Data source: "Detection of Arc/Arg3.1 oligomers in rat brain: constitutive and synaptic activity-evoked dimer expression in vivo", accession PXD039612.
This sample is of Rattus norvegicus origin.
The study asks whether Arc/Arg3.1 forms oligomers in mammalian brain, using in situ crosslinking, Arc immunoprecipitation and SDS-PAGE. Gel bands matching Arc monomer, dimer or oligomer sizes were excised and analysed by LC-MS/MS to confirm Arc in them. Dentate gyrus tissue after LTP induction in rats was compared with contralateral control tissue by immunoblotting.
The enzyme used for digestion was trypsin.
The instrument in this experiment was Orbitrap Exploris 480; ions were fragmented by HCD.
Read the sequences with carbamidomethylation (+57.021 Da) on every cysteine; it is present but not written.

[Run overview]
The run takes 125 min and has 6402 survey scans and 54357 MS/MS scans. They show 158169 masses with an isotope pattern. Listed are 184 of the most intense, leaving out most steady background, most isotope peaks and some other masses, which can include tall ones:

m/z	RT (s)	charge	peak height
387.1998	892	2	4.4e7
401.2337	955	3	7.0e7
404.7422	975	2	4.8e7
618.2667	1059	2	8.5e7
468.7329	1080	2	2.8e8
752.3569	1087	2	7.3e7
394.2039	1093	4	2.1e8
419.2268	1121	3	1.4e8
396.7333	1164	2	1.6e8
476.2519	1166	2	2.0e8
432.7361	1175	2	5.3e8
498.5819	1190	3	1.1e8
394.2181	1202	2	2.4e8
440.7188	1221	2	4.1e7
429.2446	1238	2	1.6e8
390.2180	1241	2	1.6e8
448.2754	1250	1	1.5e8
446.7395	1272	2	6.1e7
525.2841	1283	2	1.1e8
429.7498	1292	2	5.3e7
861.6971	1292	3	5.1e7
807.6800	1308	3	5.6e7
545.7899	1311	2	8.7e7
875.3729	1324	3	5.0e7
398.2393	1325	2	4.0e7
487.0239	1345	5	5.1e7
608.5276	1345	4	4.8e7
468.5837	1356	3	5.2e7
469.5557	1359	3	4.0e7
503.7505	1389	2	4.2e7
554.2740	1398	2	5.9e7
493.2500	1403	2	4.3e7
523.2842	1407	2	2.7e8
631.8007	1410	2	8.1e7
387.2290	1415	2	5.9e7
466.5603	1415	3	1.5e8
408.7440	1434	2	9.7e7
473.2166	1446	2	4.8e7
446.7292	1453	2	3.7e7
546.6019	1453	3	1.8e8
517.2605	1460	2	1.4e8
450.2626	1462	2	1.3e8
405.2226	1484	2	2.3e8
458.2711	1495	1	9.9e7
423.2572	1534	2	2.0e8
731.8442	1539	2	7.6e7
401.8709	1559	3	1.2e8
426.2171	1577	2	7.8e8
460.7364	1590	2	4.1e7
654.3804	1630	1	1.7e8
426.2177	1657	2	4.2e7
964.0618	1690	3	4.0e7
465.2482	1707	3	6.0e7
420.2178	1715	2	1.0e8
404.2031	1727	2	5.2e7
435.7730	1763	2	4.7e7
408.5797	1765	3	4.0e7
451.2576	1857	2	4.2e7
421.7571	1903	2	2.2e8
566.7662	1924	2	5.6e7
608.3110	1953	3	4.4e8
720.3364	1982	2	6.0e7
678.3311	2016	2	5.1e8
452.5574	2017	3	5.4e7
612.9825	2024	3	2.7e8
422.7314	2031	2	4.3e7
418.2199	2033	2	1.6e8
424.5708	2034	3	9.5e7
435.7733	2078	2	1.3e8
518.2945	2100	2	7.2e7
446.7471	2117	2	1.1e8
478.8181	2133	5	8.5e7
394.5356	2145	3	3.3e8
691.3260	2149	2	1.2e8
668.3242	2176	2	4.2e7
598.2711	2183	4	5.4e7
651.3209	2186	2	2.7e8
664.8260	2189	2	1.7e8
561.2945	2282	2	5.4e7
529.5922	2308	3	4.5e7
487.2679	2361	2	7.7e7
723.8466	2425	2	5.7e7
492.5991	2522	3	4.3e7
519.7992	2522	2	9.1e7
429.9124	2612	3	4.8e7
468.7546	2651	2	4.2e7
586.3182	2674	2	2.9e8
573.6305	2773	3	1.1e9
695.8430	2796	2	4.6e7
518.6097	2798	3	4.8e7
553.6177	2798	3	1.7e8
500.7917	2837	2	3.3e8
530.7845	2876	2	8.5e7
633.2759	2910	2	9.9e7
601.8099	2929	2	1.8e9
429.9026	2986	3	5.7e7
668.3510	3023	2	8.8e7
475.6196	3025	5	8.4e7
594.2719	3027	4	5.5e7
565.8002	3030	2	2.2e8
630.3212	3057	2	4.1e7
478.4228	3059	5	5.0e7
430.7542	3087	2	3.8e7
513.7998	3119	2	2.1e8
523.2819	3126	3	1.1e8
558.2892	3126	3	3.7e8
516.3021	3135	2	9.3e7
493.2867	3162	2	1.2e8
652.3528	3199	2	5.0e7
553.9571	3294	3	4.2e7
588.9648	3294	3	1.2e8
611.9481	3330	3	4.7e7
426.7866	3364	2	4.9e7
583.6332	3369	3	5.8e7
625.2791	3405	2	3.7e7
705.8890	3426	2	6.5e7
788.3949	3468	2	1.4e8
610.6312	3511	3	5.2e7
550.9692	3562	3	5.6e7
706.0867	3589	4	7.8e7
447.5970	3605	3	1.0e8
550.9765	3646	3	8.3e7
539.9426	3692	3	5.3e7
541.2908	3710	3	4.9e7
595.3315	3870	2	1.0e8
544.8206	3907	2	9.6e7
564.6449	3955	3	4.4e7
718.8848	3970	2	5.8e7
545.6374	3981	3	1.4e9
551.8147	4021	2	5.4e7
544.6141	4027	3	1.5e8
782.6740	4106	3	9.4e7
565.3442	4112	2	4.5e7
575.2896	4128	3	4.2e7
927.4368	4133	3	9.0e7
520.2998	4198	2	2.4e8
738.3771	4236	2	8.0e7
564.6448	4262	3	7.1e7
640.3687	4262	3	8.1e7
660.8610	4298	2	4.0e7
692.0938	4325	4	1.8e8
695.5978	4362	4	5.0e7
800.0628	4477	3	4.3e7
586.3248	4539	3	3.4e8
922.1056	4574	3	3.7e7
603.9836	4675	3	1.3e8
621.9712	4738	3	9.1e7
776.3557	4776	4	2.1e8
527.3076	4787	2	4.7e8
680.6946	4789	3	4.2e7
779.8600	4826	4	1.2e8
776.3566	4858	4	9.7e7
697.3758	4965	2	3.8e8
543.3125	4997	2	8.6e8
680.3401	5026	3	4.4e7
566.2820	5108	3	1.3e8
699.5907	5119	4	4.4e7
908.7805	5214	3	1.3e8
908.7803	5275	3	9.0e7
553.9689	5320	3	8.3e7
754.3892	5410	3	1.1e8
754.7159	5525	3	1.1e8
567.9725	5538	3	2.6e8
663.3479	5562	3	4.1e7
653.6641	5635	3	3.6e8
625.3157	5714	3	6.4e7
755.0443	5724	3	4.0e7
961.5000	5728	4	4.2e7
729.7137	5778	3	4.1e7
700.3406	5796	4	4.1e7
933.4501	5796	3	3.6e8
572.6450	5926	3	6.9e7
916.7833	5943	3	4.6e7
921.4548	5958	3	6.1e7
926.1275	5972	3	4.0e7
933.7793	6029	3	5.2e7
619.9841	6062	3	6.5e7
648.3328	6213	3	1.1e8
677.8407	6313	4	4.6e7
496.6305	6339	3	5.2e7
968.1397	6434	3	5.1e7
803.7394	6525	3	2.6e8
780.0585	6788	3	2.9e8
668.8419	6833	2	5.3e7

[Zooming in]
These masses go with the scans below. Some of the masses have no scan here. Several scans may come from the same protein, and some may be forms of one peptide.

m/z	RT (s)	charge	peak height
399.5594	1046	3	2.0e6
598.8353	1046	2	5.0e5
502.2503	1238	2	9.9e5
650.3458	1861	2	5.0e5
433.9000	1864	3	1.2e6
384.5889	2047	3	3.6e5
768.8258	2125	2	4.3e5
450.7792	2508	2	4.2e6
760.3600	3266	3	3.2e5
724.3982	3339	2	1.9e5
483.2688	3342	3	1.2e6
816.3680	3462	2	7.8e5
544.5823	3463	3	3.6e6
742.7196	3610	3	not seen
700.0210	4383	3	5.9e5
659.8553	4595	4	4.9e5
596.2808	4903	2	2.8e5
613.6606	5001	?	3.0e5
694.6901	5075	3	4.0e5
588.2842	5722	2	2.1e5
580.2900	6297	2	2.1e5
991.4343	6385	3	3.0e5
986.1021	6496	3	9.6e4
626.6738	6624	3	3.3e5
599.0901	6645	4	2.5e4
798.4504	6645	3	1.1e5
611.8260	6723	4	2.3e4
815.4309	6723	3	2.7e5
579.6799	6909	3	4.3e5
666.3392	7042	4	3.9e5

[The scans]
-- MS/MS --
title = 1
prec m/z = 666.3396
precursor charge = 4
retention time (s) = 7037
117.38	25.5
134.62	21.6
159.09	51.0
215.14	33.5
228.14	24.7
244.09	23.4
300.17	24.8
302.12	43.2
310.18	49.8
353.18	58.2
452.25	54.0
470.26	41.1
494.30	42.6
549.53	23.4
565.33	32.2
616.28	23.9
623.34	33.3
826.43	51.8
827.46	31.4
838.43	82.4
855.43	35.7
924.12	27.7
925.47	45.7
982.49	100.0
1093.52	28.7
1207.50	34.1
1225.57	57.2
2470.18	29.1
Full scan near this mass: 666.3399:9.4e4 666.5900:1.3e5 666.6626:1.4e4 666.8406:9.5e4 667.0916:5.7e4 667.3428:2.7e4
Best hit: ELGAVIDQVAAALWDQGSTNEALYK (prob. 90%)
Protein: Atlastin-1 (Atl1, Q6PST4)
Ions assigned: 310.18: y2+; 494.30: y4+; 623.34: y5+; 838.43: y7+; 925.47: y8+; 982.49: y9+; 1225.57: y11+; 470.26: b5+; 826.43: b8+; 1093.52: y10-NH3+; 353.18: b4-H2O+; 452.25: b5-H2O+; 565.33: b6-H2O+; 215.14: a2+; 228.14: int. QV; 244.09: int. DQ; 300.17: int. LW; 302.12: int. WD; 159.09: immonium W

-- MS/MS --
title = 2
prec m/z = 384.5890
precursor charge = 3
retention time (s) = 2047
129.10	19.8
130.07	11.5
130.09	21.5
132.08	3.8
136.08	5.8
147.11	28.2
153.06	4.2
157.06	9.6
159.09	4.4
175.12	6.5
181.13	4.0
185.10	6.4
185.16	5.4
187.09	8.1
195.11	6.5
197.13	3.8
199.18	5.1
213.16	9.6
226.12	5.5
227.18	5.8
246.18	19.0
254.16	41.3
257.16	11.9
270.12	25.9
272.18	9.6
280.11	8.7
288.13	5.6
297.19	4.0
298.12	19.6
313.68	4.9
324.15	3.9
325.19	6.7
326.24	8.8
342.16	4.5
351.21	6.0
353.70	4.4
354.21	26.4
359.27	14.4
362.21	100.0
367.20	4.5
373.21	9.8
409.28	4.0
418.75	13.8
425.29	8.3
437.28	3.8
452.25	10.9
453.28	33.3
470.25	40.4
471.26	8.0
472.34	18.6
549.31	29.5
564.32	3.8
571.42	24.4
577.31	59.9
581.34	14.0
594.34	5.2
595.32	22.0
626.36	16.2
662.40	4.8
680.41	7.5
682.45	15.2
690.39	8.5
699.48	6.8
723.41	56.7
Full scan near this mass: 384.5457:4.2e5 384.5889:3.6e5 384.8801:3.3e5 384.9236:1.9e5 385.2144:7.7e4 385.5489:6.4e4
Best hit: KAGPVQVLIVK (prob. 99%)
Protein: Atlastin-1 (Atl1, Q6PST4)
Ions assigned: 147.11: y1+; 246.18: y2+; 359.27: y3+; 472.34: y4+; 571.42: y5+; 699.48: y6+; 257.16: b3+; 354.21: b4+; 453.28: b5+; 581.34: b6+; 680.41: b7+; 129.10: y1-H2O+; 130.09: y1-NH3+; 682.45: y6-NH3+; 564.32: b6-NH3+; 662.40: b7-H2O+; 425.29: a5+; 226.12: int. AGP; 325.19: int. PVQ; 326.24: int. VLI

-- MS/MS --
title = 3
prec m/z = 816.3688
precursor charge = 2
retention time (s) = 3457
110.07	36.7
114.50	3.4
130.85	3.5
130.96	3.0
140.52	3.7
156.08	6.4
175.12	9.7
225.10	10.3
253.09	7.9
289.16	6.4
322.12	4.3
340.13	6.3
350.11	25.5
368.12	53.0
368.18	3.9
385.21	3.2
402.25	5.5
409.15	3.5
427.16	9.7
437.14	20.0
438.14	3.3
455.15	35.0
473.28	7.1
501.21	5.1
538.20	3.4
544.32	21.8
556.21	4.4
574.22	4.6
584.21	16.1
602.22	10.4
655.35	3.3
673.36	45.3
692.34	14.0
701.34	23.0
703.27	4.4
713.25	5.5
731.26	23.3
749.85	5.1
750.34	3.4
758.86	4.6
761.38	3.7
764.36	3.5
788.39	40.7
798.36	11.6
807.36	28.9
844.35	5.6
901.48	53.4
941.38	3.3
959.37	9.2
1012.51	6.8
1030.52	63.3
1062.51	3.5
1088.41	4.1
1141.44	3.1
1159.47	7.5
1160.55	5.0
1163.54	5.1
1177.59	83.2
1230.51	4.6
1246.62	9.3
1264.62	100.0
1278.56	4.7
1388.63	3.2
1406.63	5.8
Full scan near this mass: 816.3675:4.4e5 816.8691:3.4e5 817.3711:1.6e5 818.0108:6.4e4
Best hit: DDHSFELDEAALNR (prob. 99%)
Protein: Atlastin-1 (Atl1, Q6PST4)
Ions assigned: 175.12: y1+; 289.16: y2+; 402.25: y3+; 473.28: y4+; 544.32: y5+; 673.36: y6+; 788.39: y7+; 901.48: y8+; 1030.52: y9+; 1177.59: y10+; 1264.62: y11+; 701.34: y12++; 758.86: y13++; 368.12: b3+; 455.15: b4+; 602.22: b5+; 731.26: b6+; 844.35: b7+; 959.37: b8+; 1088.41: b9+; 1159.47: b10+; 385.21: y3-NH3+; 655.35: y6-H2O+; 1012.51: y9-H2O+; 1160.55: y10-NH3+; 1246.62: y11-H2O+; 692.34: y12-H2O++; 749.85: y13-H2O++; 750.34: y13-NH3++; 350.11: b3-H2O+; 437.14: b4-H2O+; 584.21: b5-H2O+; 713.25: b6-H2O+; 1141.44: b10-H2O+; 340.13: a3+; 427.16: a4+; 574.22: a5+; 703.27: a6+; 807.36: precursor-H2O++; 225.10: int. HS; 253.09: int. DH; 501.21: int. HSFE; 110.07: immonium H

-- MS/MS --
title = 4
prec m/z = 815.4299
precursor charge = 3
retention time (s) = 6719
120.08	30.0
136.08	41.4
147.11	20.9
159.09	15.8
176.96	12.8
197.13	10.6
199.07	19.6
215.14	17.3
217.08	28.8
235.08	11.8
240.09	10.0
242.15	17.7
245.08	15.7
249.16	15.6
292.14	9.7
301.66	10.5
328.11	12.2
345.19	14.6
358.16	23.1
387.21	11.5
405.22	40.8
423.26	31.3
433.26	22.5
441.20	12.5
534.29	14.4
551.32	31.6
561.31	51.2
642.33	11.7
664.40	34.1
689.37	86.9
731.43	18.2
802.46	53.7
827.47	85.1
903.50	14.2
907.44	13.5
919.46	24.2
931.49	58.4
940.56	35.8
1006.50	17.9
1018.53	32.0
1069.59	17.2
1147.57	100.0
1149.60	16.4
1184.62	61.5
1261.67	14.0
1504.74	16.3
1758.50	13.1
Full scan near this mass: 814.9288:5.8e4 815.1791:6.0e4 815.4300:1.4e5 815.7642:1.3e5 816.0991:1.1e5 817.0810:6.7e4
Best hit: RYLQQLESEIDELYIQYIK (prob. 99%)
Protein: Atlastin-1 (Atl1, Q6PST4)
Ions assigned: 147.11: y1+; 423.26: y3+; 551.32: y4+; 664.40: y5+; 827.47: y6+; 940.56: y7+; 1069.59: y8+; 1184.62: y9+; 1006.50: y16++; 433.26: b3+; 561.31: b4+; 689.37: b5+; 345.19: b5++; 802.46: b6+; 931.49: b7+; 1018.53: b8+; 1147.57: b9+; 1504.74: b12+; 1149.60: b18++; 534.29: y4-NH3+; 903.50: a7+; 199.07: int. ES-H2O; 217.08: int. ES; 242.15: int. LQ; 245.08: int. DE; 358.16: int. EID; 405.22: int. YLQ; 136.08: immonium Y

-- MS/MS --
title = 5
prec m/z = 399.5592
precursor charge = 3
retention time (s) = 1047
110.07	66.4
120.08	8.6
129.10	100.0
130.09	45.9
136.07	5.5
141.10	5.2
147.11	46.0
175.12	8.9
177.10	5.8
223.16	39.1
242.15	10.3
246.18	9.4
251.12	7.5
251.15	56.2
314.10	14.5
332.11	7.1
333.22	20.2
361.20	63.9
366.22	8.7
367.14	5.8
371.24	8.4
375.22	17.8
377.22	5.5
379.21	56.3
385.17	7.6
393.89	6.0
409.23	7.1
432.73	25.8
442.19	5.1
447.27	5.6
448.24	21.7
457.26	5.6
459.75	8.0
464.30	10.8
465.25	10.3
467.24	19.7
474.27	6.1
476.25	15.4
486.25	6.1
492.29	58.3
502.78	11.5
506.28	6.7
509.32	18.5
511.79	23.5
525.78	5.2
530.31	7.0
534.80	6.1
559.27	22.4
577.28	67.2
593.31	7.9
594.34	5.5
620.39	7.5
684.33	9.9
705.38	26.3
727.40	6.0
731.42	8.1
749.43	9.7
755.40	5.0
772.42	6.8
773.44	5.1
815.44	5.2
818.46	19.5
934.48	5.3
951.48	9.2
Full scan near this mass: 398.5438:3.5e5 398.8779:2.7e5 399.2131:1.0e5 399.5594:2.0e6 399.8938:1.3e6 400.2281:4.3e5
Best hit: HLQLKEDSVK (prob. 99%)
Protein: Atlastin-1 (Atl1, Q6PST4)
Ions assigned: 147.11: y1+; 246.18: y2+; 333.22: y3+; 448.24: y4+; 577.28: y5+; 705.38: y6+; 818.46: y7+; 530.31: y9++; 251.15: b2+; 379.21: b3+; 492.29: b4+; 620.39: b5+; 749.43: b6+; 375.22: b6++; 432.73: b7++; 951.48: b8+; 476.25: b8++; 525.78: b9++; 129.10: y1-H2O+; 130.09: y1-NH3+; 559.27: y5-H2O+; 465.25: y8-NH3++; 361.20: b3-H2O+; 474.27: b4-H2O+; 731.42: b6-H2O+; 366.22: b6-H2O++; 467.24: b8-H2O++; 223.16: a2+; 464.30: a4+; 393.89: precursor-NH3+++; 242.15: int. LQ; 314.10: int. EDS-H2O; 332.11: int. EDS; 486.25: int. LKED; 110.07: immonium H

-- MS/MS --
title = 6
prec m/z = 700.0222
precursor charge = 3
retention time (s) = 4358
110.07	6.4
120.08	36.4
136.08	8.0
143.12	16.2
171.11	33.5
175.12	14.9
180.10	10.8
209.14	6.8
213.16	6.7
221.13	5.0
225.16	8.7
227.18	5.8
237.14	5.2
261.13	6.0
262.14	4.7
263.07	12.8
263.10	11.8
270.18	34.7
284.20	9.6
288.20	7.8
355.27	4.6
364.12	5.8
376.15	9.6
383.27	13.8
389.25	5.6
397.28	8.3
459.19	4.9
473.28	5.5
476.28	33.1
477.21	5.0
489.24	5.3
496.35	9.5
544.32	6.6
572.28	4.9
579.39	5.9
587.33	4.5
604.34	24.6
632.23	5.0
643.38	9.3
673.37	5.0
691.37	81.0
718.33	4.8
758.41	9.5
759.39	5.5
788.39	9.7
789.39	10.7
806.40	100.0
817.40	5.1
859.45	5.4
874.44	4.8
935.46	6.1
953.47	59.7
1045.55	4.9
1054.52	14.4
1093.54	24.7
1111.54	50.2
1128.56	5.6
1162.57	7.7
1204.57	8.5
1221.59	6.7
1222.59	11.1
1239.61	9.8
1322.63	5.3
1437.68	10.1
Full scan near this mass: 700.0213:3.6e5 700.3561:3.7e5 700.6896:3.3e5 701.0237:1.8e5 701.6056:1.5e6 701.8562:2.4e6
Best hit: VAVLLM(ox)DTQGTFDSQSTLR (prob. 99%)
Protein: Atlastin-1 (Atl1, Q6PST4)
Ions assigned: 175.12: y1+; 288.20: y2+; 389.25: y3+; 476.28: y4+; 604.34: y5+; 691.37: y6+; 806.40: y7+; 953.47: y8+; 1054.52: y9+; 1111.54: y10+; 171.11: b2+; 270.18: b3+; 383.27: b4+; 496.35: b5+; 643.38: b6+; 758.41: b7+; 673.37: y6-H2O+; 788.39: y7-H2O+; 935.46: y8-H2O+; 1093.54: y10-H2O+; 1221.59: y11-H2O+; 1322.63: y12-H2O+; 1128.56: b11-NH3+; 143.12: a2+; 355.27: a4+; 213.16: int. VL; 227.18: int. LL; 261.13: int. LM(ox); 263.07: int. M(ox)D; 263.10: int. FD; 284.20: int. AVL; 364.12: int. M(ox)DT; 376.15: int. LM(ox)D; 397.28: int. AVLL; 473.28: int. VLLM(ox); 489.24: int. LLM(ox)D; 120.08: immonium F

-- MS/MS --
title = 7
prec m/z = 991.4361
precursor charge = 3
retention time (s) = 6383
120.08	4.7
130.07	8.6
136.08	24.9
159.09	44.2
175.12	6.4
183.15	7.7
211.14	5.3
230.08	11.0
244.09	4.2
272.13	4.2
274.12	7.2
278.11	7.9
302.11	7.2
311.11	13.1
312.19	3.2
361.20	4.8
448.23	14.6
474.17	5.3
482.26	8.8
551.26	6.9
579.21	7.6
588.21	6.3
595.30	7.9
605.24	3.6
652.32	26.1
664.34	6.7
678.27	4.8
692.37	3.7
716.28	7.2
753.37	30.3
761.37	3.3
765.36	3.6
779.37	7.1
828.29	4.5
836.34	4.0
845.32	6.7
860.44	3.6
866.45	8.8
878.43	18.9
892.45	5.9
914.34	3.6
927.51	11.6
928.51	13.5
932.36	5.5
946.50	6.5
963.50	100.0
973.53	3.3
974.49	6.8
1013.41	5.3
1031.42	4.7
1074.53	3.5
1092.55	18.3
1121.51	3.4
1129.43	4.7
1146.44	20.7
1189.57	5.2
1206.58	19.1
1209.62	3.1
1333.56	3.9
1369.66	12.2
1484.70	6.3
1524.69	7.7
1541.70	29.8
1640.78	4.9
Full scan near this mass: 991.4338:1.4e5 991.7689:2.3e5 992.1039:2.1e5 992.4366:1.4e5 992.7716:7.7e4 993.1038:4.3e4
Best hit: YM(ox)YNQESVDWVGDYNEPLTGFSWR (prob. 99%)
Protein: Atlastin-1 (Atl1, Q6PST4)
Ions assigned: 175.12: y1+; 361.20: y2+; 448.23: y3+; 595.30: y4+; 652.32: y5+; 753.37: y6+; 866.45: y7+; 963.50: y8+; 482.26: y8++; 1092.55: y9+; 1206.58: y10+; 1369.66: y11+; 1484.70: y12+; 1541.70: y13+; 1640.78: y14+; 311.11: b2+; 474.17: b3+; 588.21: b4+; 716.28: b5+; 845.32: b6+; 932.36: b7+; 1031.42: b8+; 1146.44: b9+; 1074.53: y9-H2O+; 1189.57: y10-NH3+; 1524.69: y13-NH3+; 828.29: b6-NH3+; 914.34: b7-H2O+; 1013.41: b8-H2O+; 1129.43: b9-NH3+; 183.15: int. PL-CO; 211.14: int. PL; 244.09: int. NE; 272.13: int. VGD; 274.12: int. SW; 278.11: int. YN; 302.11: int. DW; 312.19: int. PLT; 120.08: immonium F; 136.08: immonium Y; 159.09: immonium W

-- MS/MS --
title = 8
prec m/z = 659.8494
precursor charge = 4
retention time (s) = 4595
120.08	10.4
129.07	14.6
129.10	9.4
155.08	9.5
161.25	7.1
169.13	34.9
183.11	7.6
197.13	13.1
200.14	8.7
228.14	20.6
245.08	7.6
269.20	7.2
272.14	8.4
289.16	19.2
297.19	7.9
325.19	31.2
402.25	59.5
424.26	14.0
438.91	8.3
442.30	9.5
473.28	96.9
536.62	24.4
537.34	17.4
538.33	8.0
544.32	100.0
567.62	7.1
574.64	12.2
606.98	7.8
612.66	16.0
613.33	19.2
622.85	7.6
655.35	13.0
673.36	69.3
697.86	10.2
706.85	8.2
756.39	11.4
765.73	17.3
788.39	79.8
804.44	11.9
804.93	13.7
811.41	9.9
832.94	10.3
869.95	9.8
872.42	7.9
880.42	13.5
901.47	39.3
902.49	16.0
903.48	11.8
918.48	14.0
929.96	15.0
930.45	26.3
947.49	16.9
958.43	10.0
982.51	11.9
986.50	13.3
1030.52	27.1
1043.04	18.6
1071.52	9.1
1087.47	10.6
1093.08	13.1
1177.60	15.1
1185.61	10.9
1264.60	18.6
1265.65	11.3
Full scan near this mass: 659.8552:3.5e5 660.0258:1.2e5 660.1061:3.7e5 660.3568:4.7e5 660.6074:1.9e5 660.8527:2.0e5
Compared with scan 3, this peptide measures about 1004.65 Da heavier. Recurring here: that scan's y4+, y5+, y6+, y7+, y8+, y9+, y10+ and y11+.
Best hit: AGPVQVLIVKDDHSFELDEAALNR (prob. 98%)
Protein: Atlastin-1 (Atl1, Q6PST4)
Ions assigned: 289.16: y2+; 402.25: y3+; 473.28: y4+; 544.32: y5+; 673.36: y6+; 788.39: y7+; 901.47: y8+; 1030.52: y9+; 1177.60: y10+; 1264.60: y11+; 880.42: y15++; 929.96: y16++; 986.50: y17++; 1043.04: y18++; 129.07: b2+; 325.19: b4+; 982.51: b18++; 655.35: b18+++; 272.14: y2-NH3+; 297.19: a4+; 155.08: int. GP; 169.13: int. PV-CO; 197.13: int. PV; 228.14: int. VQ; 245.08: int. DE; 424.26: int. PVQV; 537.34: int. PVQVL; 120.08: immonium F

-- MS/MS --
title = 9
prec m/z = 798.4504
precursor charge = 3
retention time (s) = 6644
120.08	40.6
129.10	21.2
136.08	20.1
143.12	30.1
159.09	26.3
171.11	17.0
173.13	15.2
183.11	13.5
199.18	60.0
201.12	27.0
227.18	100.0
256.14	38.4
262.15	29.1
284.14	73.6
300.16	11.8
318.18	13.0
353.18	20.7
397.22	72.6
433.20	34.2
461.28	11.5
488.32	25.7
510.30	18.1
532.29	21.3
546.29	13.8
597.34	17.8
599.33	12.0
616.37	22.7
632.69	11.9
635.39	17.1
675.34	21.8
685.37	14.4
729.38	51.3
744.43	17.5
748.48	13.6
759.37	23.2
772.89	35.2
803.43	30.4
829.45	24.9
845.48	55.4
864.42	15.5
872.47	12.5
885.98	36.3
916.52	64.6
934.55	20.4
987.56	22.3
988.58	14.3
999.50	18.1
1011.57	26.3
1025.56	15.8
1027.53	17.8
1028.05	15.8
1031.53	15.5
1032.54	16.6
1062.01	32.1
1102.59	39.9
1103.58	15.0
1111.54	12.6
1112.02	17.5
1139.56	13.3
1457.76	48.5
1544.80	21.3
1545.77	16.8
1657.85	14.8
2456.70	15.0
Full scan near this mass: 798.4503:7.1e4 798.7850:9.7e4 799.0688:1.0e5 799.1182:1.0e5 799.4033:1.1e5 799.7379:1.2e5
Best hit: ILIPWLLSPESLDIKEIN(deam)GNK (prob. 98%)
Protein: Atlastin-1 (Atl1, Q6PST4)
Ions assigned: 318.18: y3+; 433.20: y4+; 546.29: y5+; 675.34: y6+; 803.43: y7+; 916.52: y8+; 1031.53: y9+; 1457.76: y13+; 729.38: y13++; 1544.80: y14+; 772.89: y14++; 1657.85: y15+; 829.45: y15++; 885.98: y16++; 1027.53: y18++; 685.37: y18+++; 227.18: b2+; 129.10: y1-H2O+; 199.18: a2+; 397.22: int. IPW; 597.34: int. PWLLS; 159.09: immonium W; 1032.54: y9+ iso1

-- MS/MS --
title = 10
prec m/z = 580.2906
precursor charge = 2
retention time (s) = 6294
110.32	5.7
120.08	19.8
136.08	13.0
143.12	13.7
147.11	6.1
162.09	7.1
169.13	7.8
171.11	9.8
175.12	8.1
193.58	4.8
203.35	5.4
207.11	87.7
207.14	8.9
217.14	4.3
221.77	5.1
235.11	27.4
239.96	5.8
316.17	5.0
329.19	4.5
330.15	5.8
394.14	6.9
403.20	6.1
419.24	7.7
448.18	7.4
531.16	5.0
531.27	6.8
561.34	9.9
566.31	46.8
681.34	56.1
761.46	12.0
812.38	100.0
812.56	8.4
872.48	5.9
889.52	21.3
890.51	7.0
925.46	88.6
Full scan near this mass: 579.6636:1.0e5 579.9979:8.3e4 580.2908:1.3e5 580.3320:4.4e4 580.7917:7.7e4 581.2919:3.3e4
Best hit: SFLMDFMLR (prob. 90%)
Protein: Atlastin-1 (Atl1, Q6PST4)
Ions assigned: 175.12: y1+; 419.24: y3+; 566.31: y4+; 681.34: y5+; 812.38: y6+; 925.46: y7+; 235.11: b2+; 207.11: a2+; 394.14: int. MDF; 120.08: immonium F

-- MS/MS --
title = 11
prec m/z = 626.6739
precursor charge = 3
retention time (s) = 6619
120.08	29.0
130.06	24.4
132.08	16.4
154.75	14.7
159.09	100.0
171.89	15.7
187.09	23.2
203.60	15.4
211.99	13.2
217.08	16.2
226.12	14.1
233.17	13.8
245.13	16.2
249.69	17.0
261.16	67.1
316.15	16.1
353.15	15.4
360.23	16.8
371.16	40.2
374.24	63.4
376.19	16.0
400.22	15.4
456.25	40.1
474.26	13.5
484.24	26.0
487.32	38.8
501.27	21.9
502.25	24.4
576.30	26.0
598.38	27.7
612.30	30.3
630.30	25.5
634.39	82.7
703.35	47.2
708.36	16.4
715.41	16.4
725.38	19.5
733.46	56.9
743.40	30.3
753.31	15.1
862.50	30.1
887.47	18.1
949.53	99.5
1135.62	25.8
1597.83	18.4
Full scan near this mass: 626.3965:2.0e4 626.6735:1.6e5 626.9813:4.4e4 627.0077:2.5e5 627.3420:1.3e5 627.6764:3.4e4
Best hit: ETTGIQIWSEVFLINK (prob. 99%)
Protein: Atlastin-1 (Atl1, Q6PST4)
Ions assigned: 261.16: y2+; 374.24: y3+; 487.32: y4+; 634.39: y5+; 733.46: y6+; 862.50: y7+; 949.53: y8+; 1135.62: y9+; 502.25: b5+; 630.30: b6+; 743.40: b7+; 371.16: b4-H2O+; 484.24: b5-H2O+; 612.30: b6-H2O+; 725.38: b7-H2O+; 474.26: a5+; 217.08: int. SE; 316.15: int. SEV; 360.23: int. VFL; 400.22: int. TGIQ; 120.08: immonium F; 159.09: immonium W

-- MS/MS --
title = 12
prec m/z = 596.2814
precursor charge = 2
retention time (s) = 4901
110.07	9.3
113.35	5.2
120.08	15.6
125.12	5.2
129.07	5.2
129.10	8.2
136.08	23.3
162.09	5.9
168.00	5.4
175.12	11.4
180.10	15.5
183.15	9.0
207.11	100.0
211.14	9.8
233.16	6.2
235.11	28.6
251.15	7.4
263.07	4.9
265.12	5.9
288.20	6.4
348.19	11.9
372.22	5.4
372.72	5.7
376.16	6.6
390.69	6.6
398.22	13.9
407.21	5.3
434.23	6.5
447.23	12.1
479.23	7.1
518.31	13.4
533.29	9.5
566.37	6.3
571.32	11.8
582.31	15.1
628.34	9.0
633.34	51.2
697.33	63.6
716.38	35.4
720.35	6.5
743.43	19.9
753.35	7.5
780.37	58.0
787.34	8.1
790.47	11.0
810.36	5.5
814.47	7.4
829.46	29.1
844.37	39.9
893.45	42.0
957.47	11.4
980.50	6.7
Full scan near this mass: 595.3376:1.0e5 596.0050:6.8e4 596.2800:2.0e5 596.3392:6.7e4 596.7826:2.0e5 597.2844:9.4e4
Against scan 10, this peptide measures about 31.98 Da heavier. Recurring here: scan 10's b2+ and y1+. Moved by the same mass: that scan's y6+ to 844.37.
Best hit: SFLM(ox)DFM(ox)LR (prob. 99%)
Protein: Atlastin-1 (Atl1, Q6PST4)
Ions assigned: 175.12: y1+; 288.20: y2+; 582.31: y4+; 697.33: y5+; 844.37: y6+; 957.47: y7+; 479.23: y7++; 235.11: b2+; 348.19: b3+; 518.31: y4-CH4SO+; 633.34: y5-CH4SO+; 780.37: y6-CH4SO+; 893.45: y7-CH4SO+; 447.23: y7-CH4SO++; 207.11: a2+; 376.16: int. LM(ox)D; 120.08: immonium F

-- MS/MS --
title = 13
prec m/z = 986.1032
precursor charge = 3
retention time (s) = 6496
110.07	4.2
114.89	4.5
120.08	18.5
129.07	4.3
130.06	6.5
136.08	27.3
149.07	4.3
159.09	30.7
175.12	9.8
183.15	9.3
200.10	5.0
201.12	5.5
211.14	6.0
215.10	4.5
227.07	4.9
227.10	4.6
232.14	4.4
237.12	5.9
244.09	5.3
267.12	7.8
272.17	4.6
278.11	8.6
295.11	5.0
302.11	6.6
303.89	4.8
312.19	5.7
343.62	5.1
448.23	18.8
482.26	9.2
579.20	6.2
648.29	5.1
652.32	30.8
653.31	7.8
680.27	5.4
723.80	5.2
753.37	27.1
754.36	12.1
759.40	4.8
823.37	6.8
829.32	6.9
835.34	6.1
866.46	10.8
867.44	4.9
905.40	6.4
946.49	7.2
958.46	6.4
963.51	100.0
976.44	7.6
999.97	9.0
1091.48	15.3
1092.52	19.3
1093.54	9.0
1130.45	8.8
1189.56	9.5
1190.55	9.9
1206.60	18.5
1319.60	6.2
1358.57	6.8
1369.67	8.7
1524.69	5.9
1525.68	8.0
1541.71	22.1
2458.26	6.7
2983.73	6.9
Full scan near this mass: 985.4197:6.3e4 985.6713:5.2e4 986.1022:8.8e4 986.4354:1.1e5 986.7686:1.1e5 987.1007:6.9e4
Against scan 7, the neutral mass is about 16.00 Da lighter. Recurring here: that scan's y5+, y6+, y7+, y8+, y8++, y10+, y11+ and y13+. Moved by the same mass: that scan's b2+ to 295.11, b6+ to 829.32, b9+ to 1130.45.
Best hit: YMYNQESVDWVGDYNEPLTGFSWR (prob. 99%)
Protein: Atlastin-1 (Atl1, Q6PST4)
Ions assigned: 175.12: y1+; 448.23: y3+; 652.32: y5+; 753.37: y6+; 866.46: y7+; 963.51: y8+; 482.26: y8++; 1206.60: y10+; 1369.67: y11+; 1541.71: y13+; 295.11: b2+; 829.32: b6+; 1130.45: b9+; 946.49: y8-NH3+; 1189.56: y10-NH3+; 1524.69: y13-NH3+; 905.40: y15-NH3++; 267.12: a2+; 183.15: int. PL-CO; 211.14: int. PL; 215.10: int. VD; 227.10: int. EP; 244.09: int. NE; 278.11: int. YN; 302.11: int. DW; 312.19: int. PLT; 120.08: immonium F; 136.08: immonium Y; 159.09: immonium W

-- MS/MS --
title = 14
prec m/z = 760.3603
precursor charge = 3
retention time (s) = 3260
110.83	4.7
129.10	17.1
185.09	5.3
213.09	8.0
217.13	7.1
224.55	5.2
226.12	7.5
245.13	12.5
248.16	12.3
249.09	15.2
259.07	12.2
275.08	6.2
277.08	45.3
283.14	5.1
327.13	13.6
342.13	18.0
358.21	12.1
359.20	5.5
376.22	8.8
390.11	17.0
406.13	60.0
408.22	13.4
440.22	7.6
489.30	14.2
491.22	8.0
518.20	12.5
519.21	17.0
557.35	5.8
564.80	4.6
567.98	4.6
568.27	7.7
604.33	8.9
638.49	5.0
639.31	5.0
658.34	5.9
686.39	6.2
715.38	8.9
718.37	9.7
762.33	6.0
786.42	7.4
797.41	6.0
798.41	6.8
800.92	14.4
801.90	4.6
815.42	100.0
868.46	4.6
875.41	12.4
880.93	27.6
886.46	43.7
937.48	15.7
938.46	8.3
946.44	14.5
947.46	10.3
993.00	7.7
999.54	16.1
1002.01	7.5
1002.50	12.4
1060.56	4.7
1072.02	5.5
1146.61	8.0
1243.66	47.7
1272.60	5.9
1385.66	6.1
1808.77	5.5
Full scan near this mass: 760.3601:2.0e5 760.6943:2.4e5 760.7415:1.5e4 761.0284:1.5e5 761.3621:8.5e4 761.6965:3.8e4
Best hit: M(ox)EEICGGDKPFLAPNDLQTK (prob. 99%)
Protein: Atlastin-1 (Atl1, Q6PST4)
Ions assigned: 248.16: y2+; 376.22: y3+; 489.30: y4+; 604.33: y5+; 718.37: y6+; 815.42: y7+; 408.22: y7++; 886.46: y8+; 999.54: y9+; 1146.61: y10+; 1243.66: y11+; 686.39: y12++; 800.92: y15++; 880.93: y16++; 937.48: y17++; 1002.01: y18++; 277.08: b2+; 406.13: b3+; 519.21: b4+; 129.10: y1-H2O+; 358.21: y3-H2O+; 359.20: y3-NH3+; 797.41: y7-H2O+; 798.41: y7-NH3+; 868.46: y8-H2O+; 564.80: y10-H2O++; 993.00: y18-H2O++; 213.09: b2-CH4SO+; 259.07: b2-H2O+; 342.13: b3-CH4SO+; 249.09: a2+; 491.22: a4+; 217.13: int. PF-CO; 245.13: int. PF; 275.08: int. CGG; 283.14: int. APN; 327.13: int. PND; 390.11: int. CGGD; 440.22: int. PNDL; 568.27: int. PNDLQ; 1002.50: y18++ iso1

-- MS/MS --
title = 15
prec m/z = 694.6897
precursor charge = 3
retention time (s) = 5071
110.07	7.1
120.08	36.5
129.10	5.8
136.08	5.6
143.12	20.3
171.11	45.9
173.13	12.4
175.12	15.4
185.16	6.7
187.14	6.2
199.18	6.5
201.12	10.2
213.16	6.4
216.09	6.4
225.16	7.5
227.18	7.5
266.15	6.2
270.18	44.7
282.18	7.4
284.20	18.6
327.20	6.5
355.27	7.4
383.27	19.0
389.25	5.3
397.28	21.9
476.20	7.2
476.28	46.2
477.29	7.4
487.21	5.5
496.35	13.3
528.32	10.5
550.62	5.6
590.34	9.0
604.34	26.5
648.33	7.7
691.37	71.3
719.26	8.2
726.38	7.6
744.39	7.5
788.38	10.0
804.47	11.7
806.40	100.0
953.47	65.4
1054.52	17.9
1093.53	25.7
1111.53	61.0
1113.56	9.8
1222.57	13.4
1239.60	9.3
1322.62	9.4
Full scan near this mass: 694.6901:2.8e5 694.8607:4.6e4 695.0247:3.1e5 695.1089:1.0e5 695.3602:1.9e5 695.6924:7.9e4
Compared with scan 6, this peptide measures about 16.00 Da lighter. Shared peaks include scan 6's y3+, y4+, y5+, y6+, y7+, y8+, y9+ and y10+.
Best hit: VAVLLMDTQGTFDSQSTLR (prob. 99%)
Protein: Atlastin-1 (Atl1, Q6PST4)
Ions assigned: 175.12: y1+; 389.25: y3+; 476.28: y4+; 604.34: y5+; 691.37: y6+; 806.40: y7+; 953.47: y8+; 1054.52: y9+; 1111.53: y10+; 1239.60: y11+; 171.11: b2+; 270.18: b3+; 383.27: b4+; 496.35: b5+; 1093.53: y10-H2O+; 1222.57: y11-NH3+; 1322.62: y12-H2O+; 143.12: a2+; 355.27: a4+; 185.16: int. VL-CO; 199.18: int. LL-CO; 213.16: int. VL; 227.18: int. LL; 284.20: int. AVL; 397.28: int. AVLL; 120.08: immonium F

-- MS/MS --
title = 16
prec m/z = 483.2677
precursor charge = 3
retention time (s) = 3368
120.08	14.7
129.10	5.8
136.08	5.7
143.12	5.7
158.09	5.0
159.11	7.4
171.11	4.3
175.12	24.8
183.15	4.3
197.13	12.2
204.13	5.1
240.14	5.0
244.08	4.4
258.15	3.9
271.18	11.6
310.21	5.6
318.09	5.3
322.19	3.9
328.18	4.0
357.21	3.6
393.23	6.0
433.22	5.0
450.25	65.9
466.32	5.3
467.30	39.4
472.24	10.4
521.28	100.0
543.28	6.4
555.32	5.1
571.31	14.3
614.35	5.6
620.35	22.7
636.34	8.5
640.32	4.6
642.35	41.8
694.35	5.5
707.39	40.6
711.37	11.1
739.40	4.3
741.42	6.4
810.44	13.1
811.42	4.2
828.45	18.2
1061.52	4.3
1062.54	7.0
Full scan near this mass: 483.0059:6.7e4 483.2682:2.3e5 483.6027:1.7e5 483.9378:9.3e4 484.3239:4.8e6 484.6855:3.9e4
Best hit: DKEVVAVSVAGAFR (prob. 98%)
Protein: Atlastin-1 (Atl1, Q6PST4)
Ions assigned: 175.12: y1+; 322.19: y2+; 393.23: y3+; 450.25: y4+; 521.28: y5+; 620.35: y6+; 707.39: y7+; 472.24: b4+; 571.31: b5+; 642.35: b6+; 741.42: b7+; 828.45: b8+; 158.09: y1-NH3+; 433.22: y4-NH3+; 810.44: b8-H2O+; 811.42: b8-NH3+; 614.35: a6+; 143.12: int. VA-CO; 171.11: int. VA; 240.14: int. KE-H2O; 258.15: int. KE; 357.21: int. KEV; 120.08: immonium F

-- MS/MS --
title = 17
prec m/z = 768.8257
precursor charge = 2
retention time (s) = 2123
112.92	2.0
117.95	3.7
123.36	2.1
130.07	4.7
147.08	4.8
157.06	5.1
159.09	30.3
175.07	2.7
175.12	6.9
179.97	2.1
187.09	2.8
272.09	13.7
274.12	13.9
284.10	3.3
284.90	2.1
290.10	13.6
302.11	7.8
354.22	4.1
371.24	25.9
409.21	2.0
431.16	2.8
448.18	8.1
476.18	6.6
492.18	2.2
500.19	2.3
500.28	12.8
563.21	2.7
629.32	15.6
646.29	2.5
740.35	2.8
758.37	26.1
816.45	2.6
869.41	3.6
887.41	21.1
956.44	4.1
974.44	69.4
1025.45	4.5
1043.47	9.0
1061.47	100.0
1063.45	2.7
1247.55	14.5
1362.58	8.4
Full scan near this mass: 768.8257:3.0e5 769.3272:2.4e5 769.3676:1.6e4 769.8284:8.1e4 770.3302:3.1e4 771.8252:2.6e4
Best hit: SSDWSSEEEEPVR (prob. 99%)
Protein: Atlastin-1 (Atl1, Q6PST4)
Ions assigned: 175.12: y1+; 371.24: y3+; 500.28: y4+; 629.32: y5+; 758.37: y6+; 887.41: y7+; 974.44: y8+; 1061.47: y9+; 1247.55: y10+; 1362.58: y11+; 175.07: b2+; 290.10: b3+; 476.18: b4+; 563.21: b5+; 354.22: y3-NH3+; 740.35: y6-H2O+; 956.44: y8-H2O+; 1043.47: y9-H2O+; 157.06: b2-H2O+; 272.09: b3-H2O+; 147.08: a2+; 448.18: a4+; 274.12: int. WS; 302.11: int. DW; 159.09: immonium W

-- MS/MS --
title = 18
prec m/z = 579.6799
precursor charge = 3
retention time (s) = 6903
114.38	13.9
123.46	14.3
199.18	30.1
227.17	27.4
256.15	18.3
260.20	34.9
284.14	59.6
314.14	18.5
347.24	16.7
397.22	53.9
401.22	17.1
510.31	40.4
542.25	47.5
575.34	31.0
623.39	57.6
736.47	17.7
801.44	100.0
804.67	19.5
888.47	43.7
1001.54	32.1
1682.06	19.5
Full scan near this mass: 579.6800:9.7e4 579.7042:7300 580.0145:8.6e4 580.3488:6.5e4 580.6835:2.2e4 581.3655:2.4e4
Relative to scan 9, this peptide measures about 656.31 Da lighter. The peaks in common include that scan's b2+. Shifted by that mass, divided by the ion's charge: that scan's y13+ to 801.44 (y7+ here), y13++ to 401.22 (y7++ here), y14+ to 888.47 (y8+ here), y15+ to 1001.54 (y9+ here).
Best hit: ILIPWLLSPESLDIK (prob. 99%)
Protein: Atlastin-1 (Atl1, Q6PST4)
Ions assigned: 260.20: y2+; 575.34: y5+; 801.44: y7+; 401.22: y7++; 888.47: y8+; 1001.54: y9+; 227.17: b2+; 623.39: b5+; 736.47: b6+; 199.18: a2+; 284.14: int. PW; 314.14: int. SPE; 397.22: int. IPW; 510.31: int. LIPW; 542.25: int. PESLD

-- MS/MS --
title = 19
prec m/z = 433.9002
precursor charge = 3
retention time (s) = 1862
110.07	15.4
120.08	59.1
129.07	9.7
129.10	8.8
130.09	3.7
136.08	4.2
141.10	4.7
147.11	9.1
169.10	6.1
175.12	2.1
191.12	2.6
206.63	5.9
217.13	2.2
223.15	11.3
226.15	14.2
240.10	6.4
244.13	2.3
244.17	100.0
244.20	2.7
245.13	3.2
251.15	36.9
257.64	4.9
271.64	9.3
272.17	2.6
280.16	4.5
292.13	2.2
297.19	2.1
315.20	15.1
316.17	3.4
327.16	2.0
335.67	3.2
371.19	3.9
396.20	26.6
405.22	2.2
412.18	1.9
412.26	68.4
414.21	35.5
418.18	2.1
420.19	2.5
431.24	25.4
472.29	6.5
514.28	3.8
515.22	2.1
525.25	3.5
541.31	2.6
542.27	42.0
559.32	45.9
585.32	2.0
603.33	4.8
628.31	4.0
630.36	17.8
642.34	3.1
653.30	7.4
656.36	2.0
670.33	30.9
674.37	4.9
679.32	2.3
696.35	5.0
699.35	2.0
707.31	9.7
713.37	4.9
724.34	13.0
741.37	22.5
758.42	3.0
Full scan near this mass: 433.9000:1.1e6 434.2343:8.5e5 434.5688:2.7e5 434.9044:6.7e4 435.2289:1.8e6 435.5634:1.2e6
Best hit: HLYQQAFPAPK (prob. 99%)
Protein: Atlastin-1 (Atl1, Q6PST4)
Ions assigned: 147.11: y1+; 244.17: y2+; 315.20: y3+; 412.26: y4+; 206.63: y4++; 630.36: y6+; 758.42: y7+; 251.15: b2+; 414.21: b3+; 542.27: b4+; 271.64: b4++; 670.33: b5+; 335.67: b5++; 741.37: b6+; 371.19: b6++; 129.10: y1-H2O+; 130.09: y1-NH3+; 226.15: y2-H2O+; 297.19: y3-H2O+; 396.20: b3-H2O+; 525.25: b4-NH3+; 653.30: b5-NH3+; 724.34: b6-NH3+; 223.15: a2+; 514.28: a4+; 642.34: a5+; 713.37: a6+; 141.10: int. PA-CO; 169.10: int. PA; 292.13: int. YQ; 316.17: int. AFP; 420.19: int. YQQ; 110.07: immonium H; 120.08: immonium F; 136.08: immonium Y

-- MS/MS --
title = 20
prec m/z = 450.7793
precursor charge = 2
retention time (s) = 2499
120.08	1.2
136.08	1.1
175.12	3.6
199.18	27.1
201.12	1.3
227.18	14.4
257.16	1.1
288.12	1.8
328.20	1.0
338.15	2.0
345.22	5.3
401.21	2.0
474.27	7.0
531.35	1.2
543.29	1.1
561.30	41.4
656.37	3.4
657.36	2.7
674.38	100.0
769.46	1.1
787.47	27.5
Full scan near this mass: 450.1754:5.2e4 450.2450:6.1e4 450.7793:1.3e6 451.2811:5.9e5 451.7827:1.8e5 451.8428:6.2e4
Best hit: ILLSEAVR (prob. 99%)
Protein: Atlastin-1 (Atl1, Q6PST4)
Ions assigned: 175.12: y1+; 345.22: y3+; 474.27: y4+; 561.30: y5+; 674.38: y6+; 787.47: y7+; 227.18: b2+; 257.16: y2-NH3+; 328.20: y3-NH3+; 543.29: y5-H2O+; 656.37: y6-H2O+; 769.46: y7-H2O+; 199.18: a2+; 201.12: int. LS; 288.12: int. SEA

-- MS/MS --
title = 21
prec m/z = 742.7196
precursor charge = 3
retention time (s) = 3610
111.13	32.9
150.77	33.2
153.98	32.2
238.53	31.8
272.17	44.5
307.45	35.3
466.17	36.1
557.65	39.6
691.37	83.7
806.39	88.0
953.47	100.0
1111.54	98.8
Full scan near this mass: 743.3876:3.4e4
Compared with scan 6, this peptide measures about 128.09 Da heavier. Recurring here: that scan's y6+, y7+, y8+ and y10+.
Best hit: KVAVLLM(ox)DTQGTFDSQSTLR (prob. 60%)
Protein: Atlastin-1 (Atl1, Q6PST4), if the peptide is right
Ions assigned: 691.37: y6+; 806.39: y7+; 953.47: y8+; 1111.54: y10+

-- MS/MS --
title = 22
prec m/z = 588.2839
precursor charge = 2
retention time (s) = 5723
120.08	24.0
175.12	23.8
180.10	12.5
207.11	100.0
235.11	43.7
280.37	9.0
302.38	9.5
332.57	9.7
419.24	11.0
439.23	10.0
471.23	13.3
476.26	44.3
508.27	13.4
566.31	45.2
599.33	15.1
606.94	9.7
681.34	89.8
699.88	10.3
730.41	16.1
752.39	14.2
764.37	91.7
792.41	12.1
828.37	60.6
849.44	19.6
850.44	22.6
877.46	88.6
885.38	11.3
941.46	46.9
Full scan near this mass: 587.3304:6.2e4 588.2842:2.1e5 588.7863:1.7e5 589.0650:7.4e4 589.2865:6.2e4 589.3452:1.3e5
Compared with scan 12, the neutral mass is about 15.99 Da lighter. Shared peaks include scan 12's b2+ and y1+. Moved by the same mass, divided by the ion's charge: that scan's y4+ to 566.31, y5+ to 681.34, y6+ to 828.37, y7+ to 941.46, y7++ to 471.23.
Best hit: SFLM(ox)DFMLR (prob. 99%)
Protein: Atlastin-1 (Atl1, Q6PST4)
Ions assigned: 175.12: y1+; 419.24: y3+; 566.31: y4+; 681.34: y5+; 828.37: y6+; 941.46: y7+; 471.23: y7++; 235.11: b2+; 764.37: y6-CH4SO+; 877.46: y7-CH4SO+; 439.23: y7-CH4SO++; 207.11: a2+; 120.08: immonium F

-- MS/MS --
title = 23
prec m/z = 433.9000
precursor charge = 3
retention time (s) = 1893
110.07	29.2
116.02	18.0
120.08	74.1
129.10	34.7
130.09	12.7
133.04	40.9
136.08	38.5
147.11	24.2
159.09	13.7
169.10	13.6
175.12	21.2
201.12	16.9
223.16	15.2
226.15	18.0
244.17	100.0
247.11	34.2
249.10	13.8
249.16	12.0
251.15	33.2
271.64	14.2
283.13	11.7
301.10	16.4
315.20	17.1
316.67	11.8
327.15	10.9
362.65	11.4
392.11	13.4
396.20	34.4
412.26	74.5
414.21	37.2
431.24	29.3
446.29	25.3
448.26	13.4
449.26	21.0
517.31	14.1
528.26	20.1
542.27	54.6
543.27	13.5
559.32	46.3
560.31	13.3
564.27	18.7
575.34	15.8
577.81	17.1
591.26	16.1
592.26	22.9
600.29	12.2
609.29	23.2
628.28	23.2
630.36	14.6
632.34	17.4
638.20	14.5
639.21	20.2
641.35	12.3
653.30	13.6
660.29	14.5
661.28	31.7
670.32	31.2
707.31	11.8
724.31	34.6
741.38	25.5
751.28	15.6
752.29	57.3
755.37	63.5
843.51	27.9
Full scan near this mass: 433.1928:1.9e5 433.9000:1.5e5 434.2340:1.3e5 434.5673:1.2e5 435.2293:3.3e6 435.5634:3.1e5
Same precursor as scan 19. Recurring here: that scan's b4++, b5+, b6+, y1+, y2+, y3+, y4+ and y6+.
Best hit: HLYQQAFPAPK (prob. 99%)
Protein: Atlastin-1 (Atl1, Q6PST4)
Ions assigned: 147.11: y1+; 244.17: y2+; 315.20: y3+; 412.26: y4+; 559.32: y5+; 630.36: y6+; 251.15: b2+; 414.21: b3+; 542.27: b4+; 271.64: b4++; 670.32: b5+; 741.38: b6+; 129.10: y1-H2O+; 130.09: y1-NH3+; 226.15: y2-H2O+; 396.20: b3-H2O+; 653.30: b5-NH3+; 223.16: a2+; 169.10: int. PA; 110.07: immonium H; 120.08: immonium F; 136.08: immonium Y

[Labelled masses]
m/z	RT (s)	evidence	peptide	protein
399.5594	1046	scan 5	HLQLKEDSVK	Atl1
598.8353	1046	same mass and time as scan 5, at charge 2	HLQLKEDSVK	Atl1
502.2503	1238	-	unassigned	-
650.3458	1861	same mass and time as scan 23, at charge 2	HLYQQAFPAPK	Atl1
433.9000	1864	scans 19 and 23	HLYQQAFPAPK	Atl1
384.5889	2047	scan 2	KAGPVQVLIVK	Atl1
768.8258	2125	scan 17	SSDWSSEEEEPVR	Atl1
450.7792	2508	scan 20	ILLSEAVR	Atl1
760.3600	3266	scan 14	M(ox)EEICGGDKPFLAPNDLQTK	Atl1
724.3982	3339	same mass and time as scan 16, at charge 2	DKEVVAVSVAGAFR	Atl1
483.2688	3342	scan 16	DKEVVAVSVAGAFR	Atl1
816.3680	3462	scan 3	DDHSFELDEAALNR	Atl1
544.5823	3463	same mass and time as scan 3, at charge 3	DDHSFELDEAALNR	Atl1
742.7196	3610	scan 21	KVAVLLM(ox)DTQGTFDSQSTLR (uncertain)	Atl1, if the peptide is right
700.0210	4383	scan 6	VAVLLM(ox)DTQGTFDSQSTLR	Atl1
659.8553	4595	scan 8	AGPVQVLIVKDDHSFELDEAALNR	Atl1
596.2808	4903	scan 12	SFLM(ox)DFM(ox)LR	Atl1
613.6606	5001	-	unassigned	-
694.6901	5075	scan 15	VAVLLMDTQGTFDSQSTLR	Atl1
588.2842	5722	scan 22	SFLM(ox)DFMLR	Atl1
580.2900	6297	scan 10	SFLMDFMLR	Atl1
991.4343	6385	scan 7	YM(ox)YNQESVDWVGDYNEPLTGFSWR	Atl1
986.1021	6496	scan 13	YMYNQESVDWVGDYNEPLTGFSWR	Atl1
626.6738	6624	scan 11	ETTGIQIWSEVFLINK	Atl1
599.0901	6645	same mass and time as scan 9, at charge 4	ILIPWLLSPESLDIKEIN(deam)GNK	Atl1
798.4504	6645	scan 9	ILIPWLLSPESLDIKEIN(deam)GNK	Atl1
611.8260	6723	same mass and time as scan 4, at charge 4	RYLQQLESEIDELYIQYIK	Atl1
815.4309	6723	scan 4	RYLQQLESEIDELYIQYIK	Atl1
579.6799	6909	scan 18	ILIPWLLSPESLDIK	Atl1
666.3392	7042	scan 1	ELGAVIDQVAAALWDQGSTNEALYK	Atl1

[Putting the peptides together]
- Scans 1, 2, 3, 4, 5, 6, 7, 8, 9, 10, 11, 12, 13, 14, 15, 16, 17, 18, 19, 20, 22 and 23: 17 peptides of Atlastin-1 (Atl1, Q6PST4). These scans cover residues 18-77, 81-113, 119-134, 140-158, 299-319, 371-400, 416-434, 502-526 and 536-546 of its 558 residues. Scan 21 may belong here too.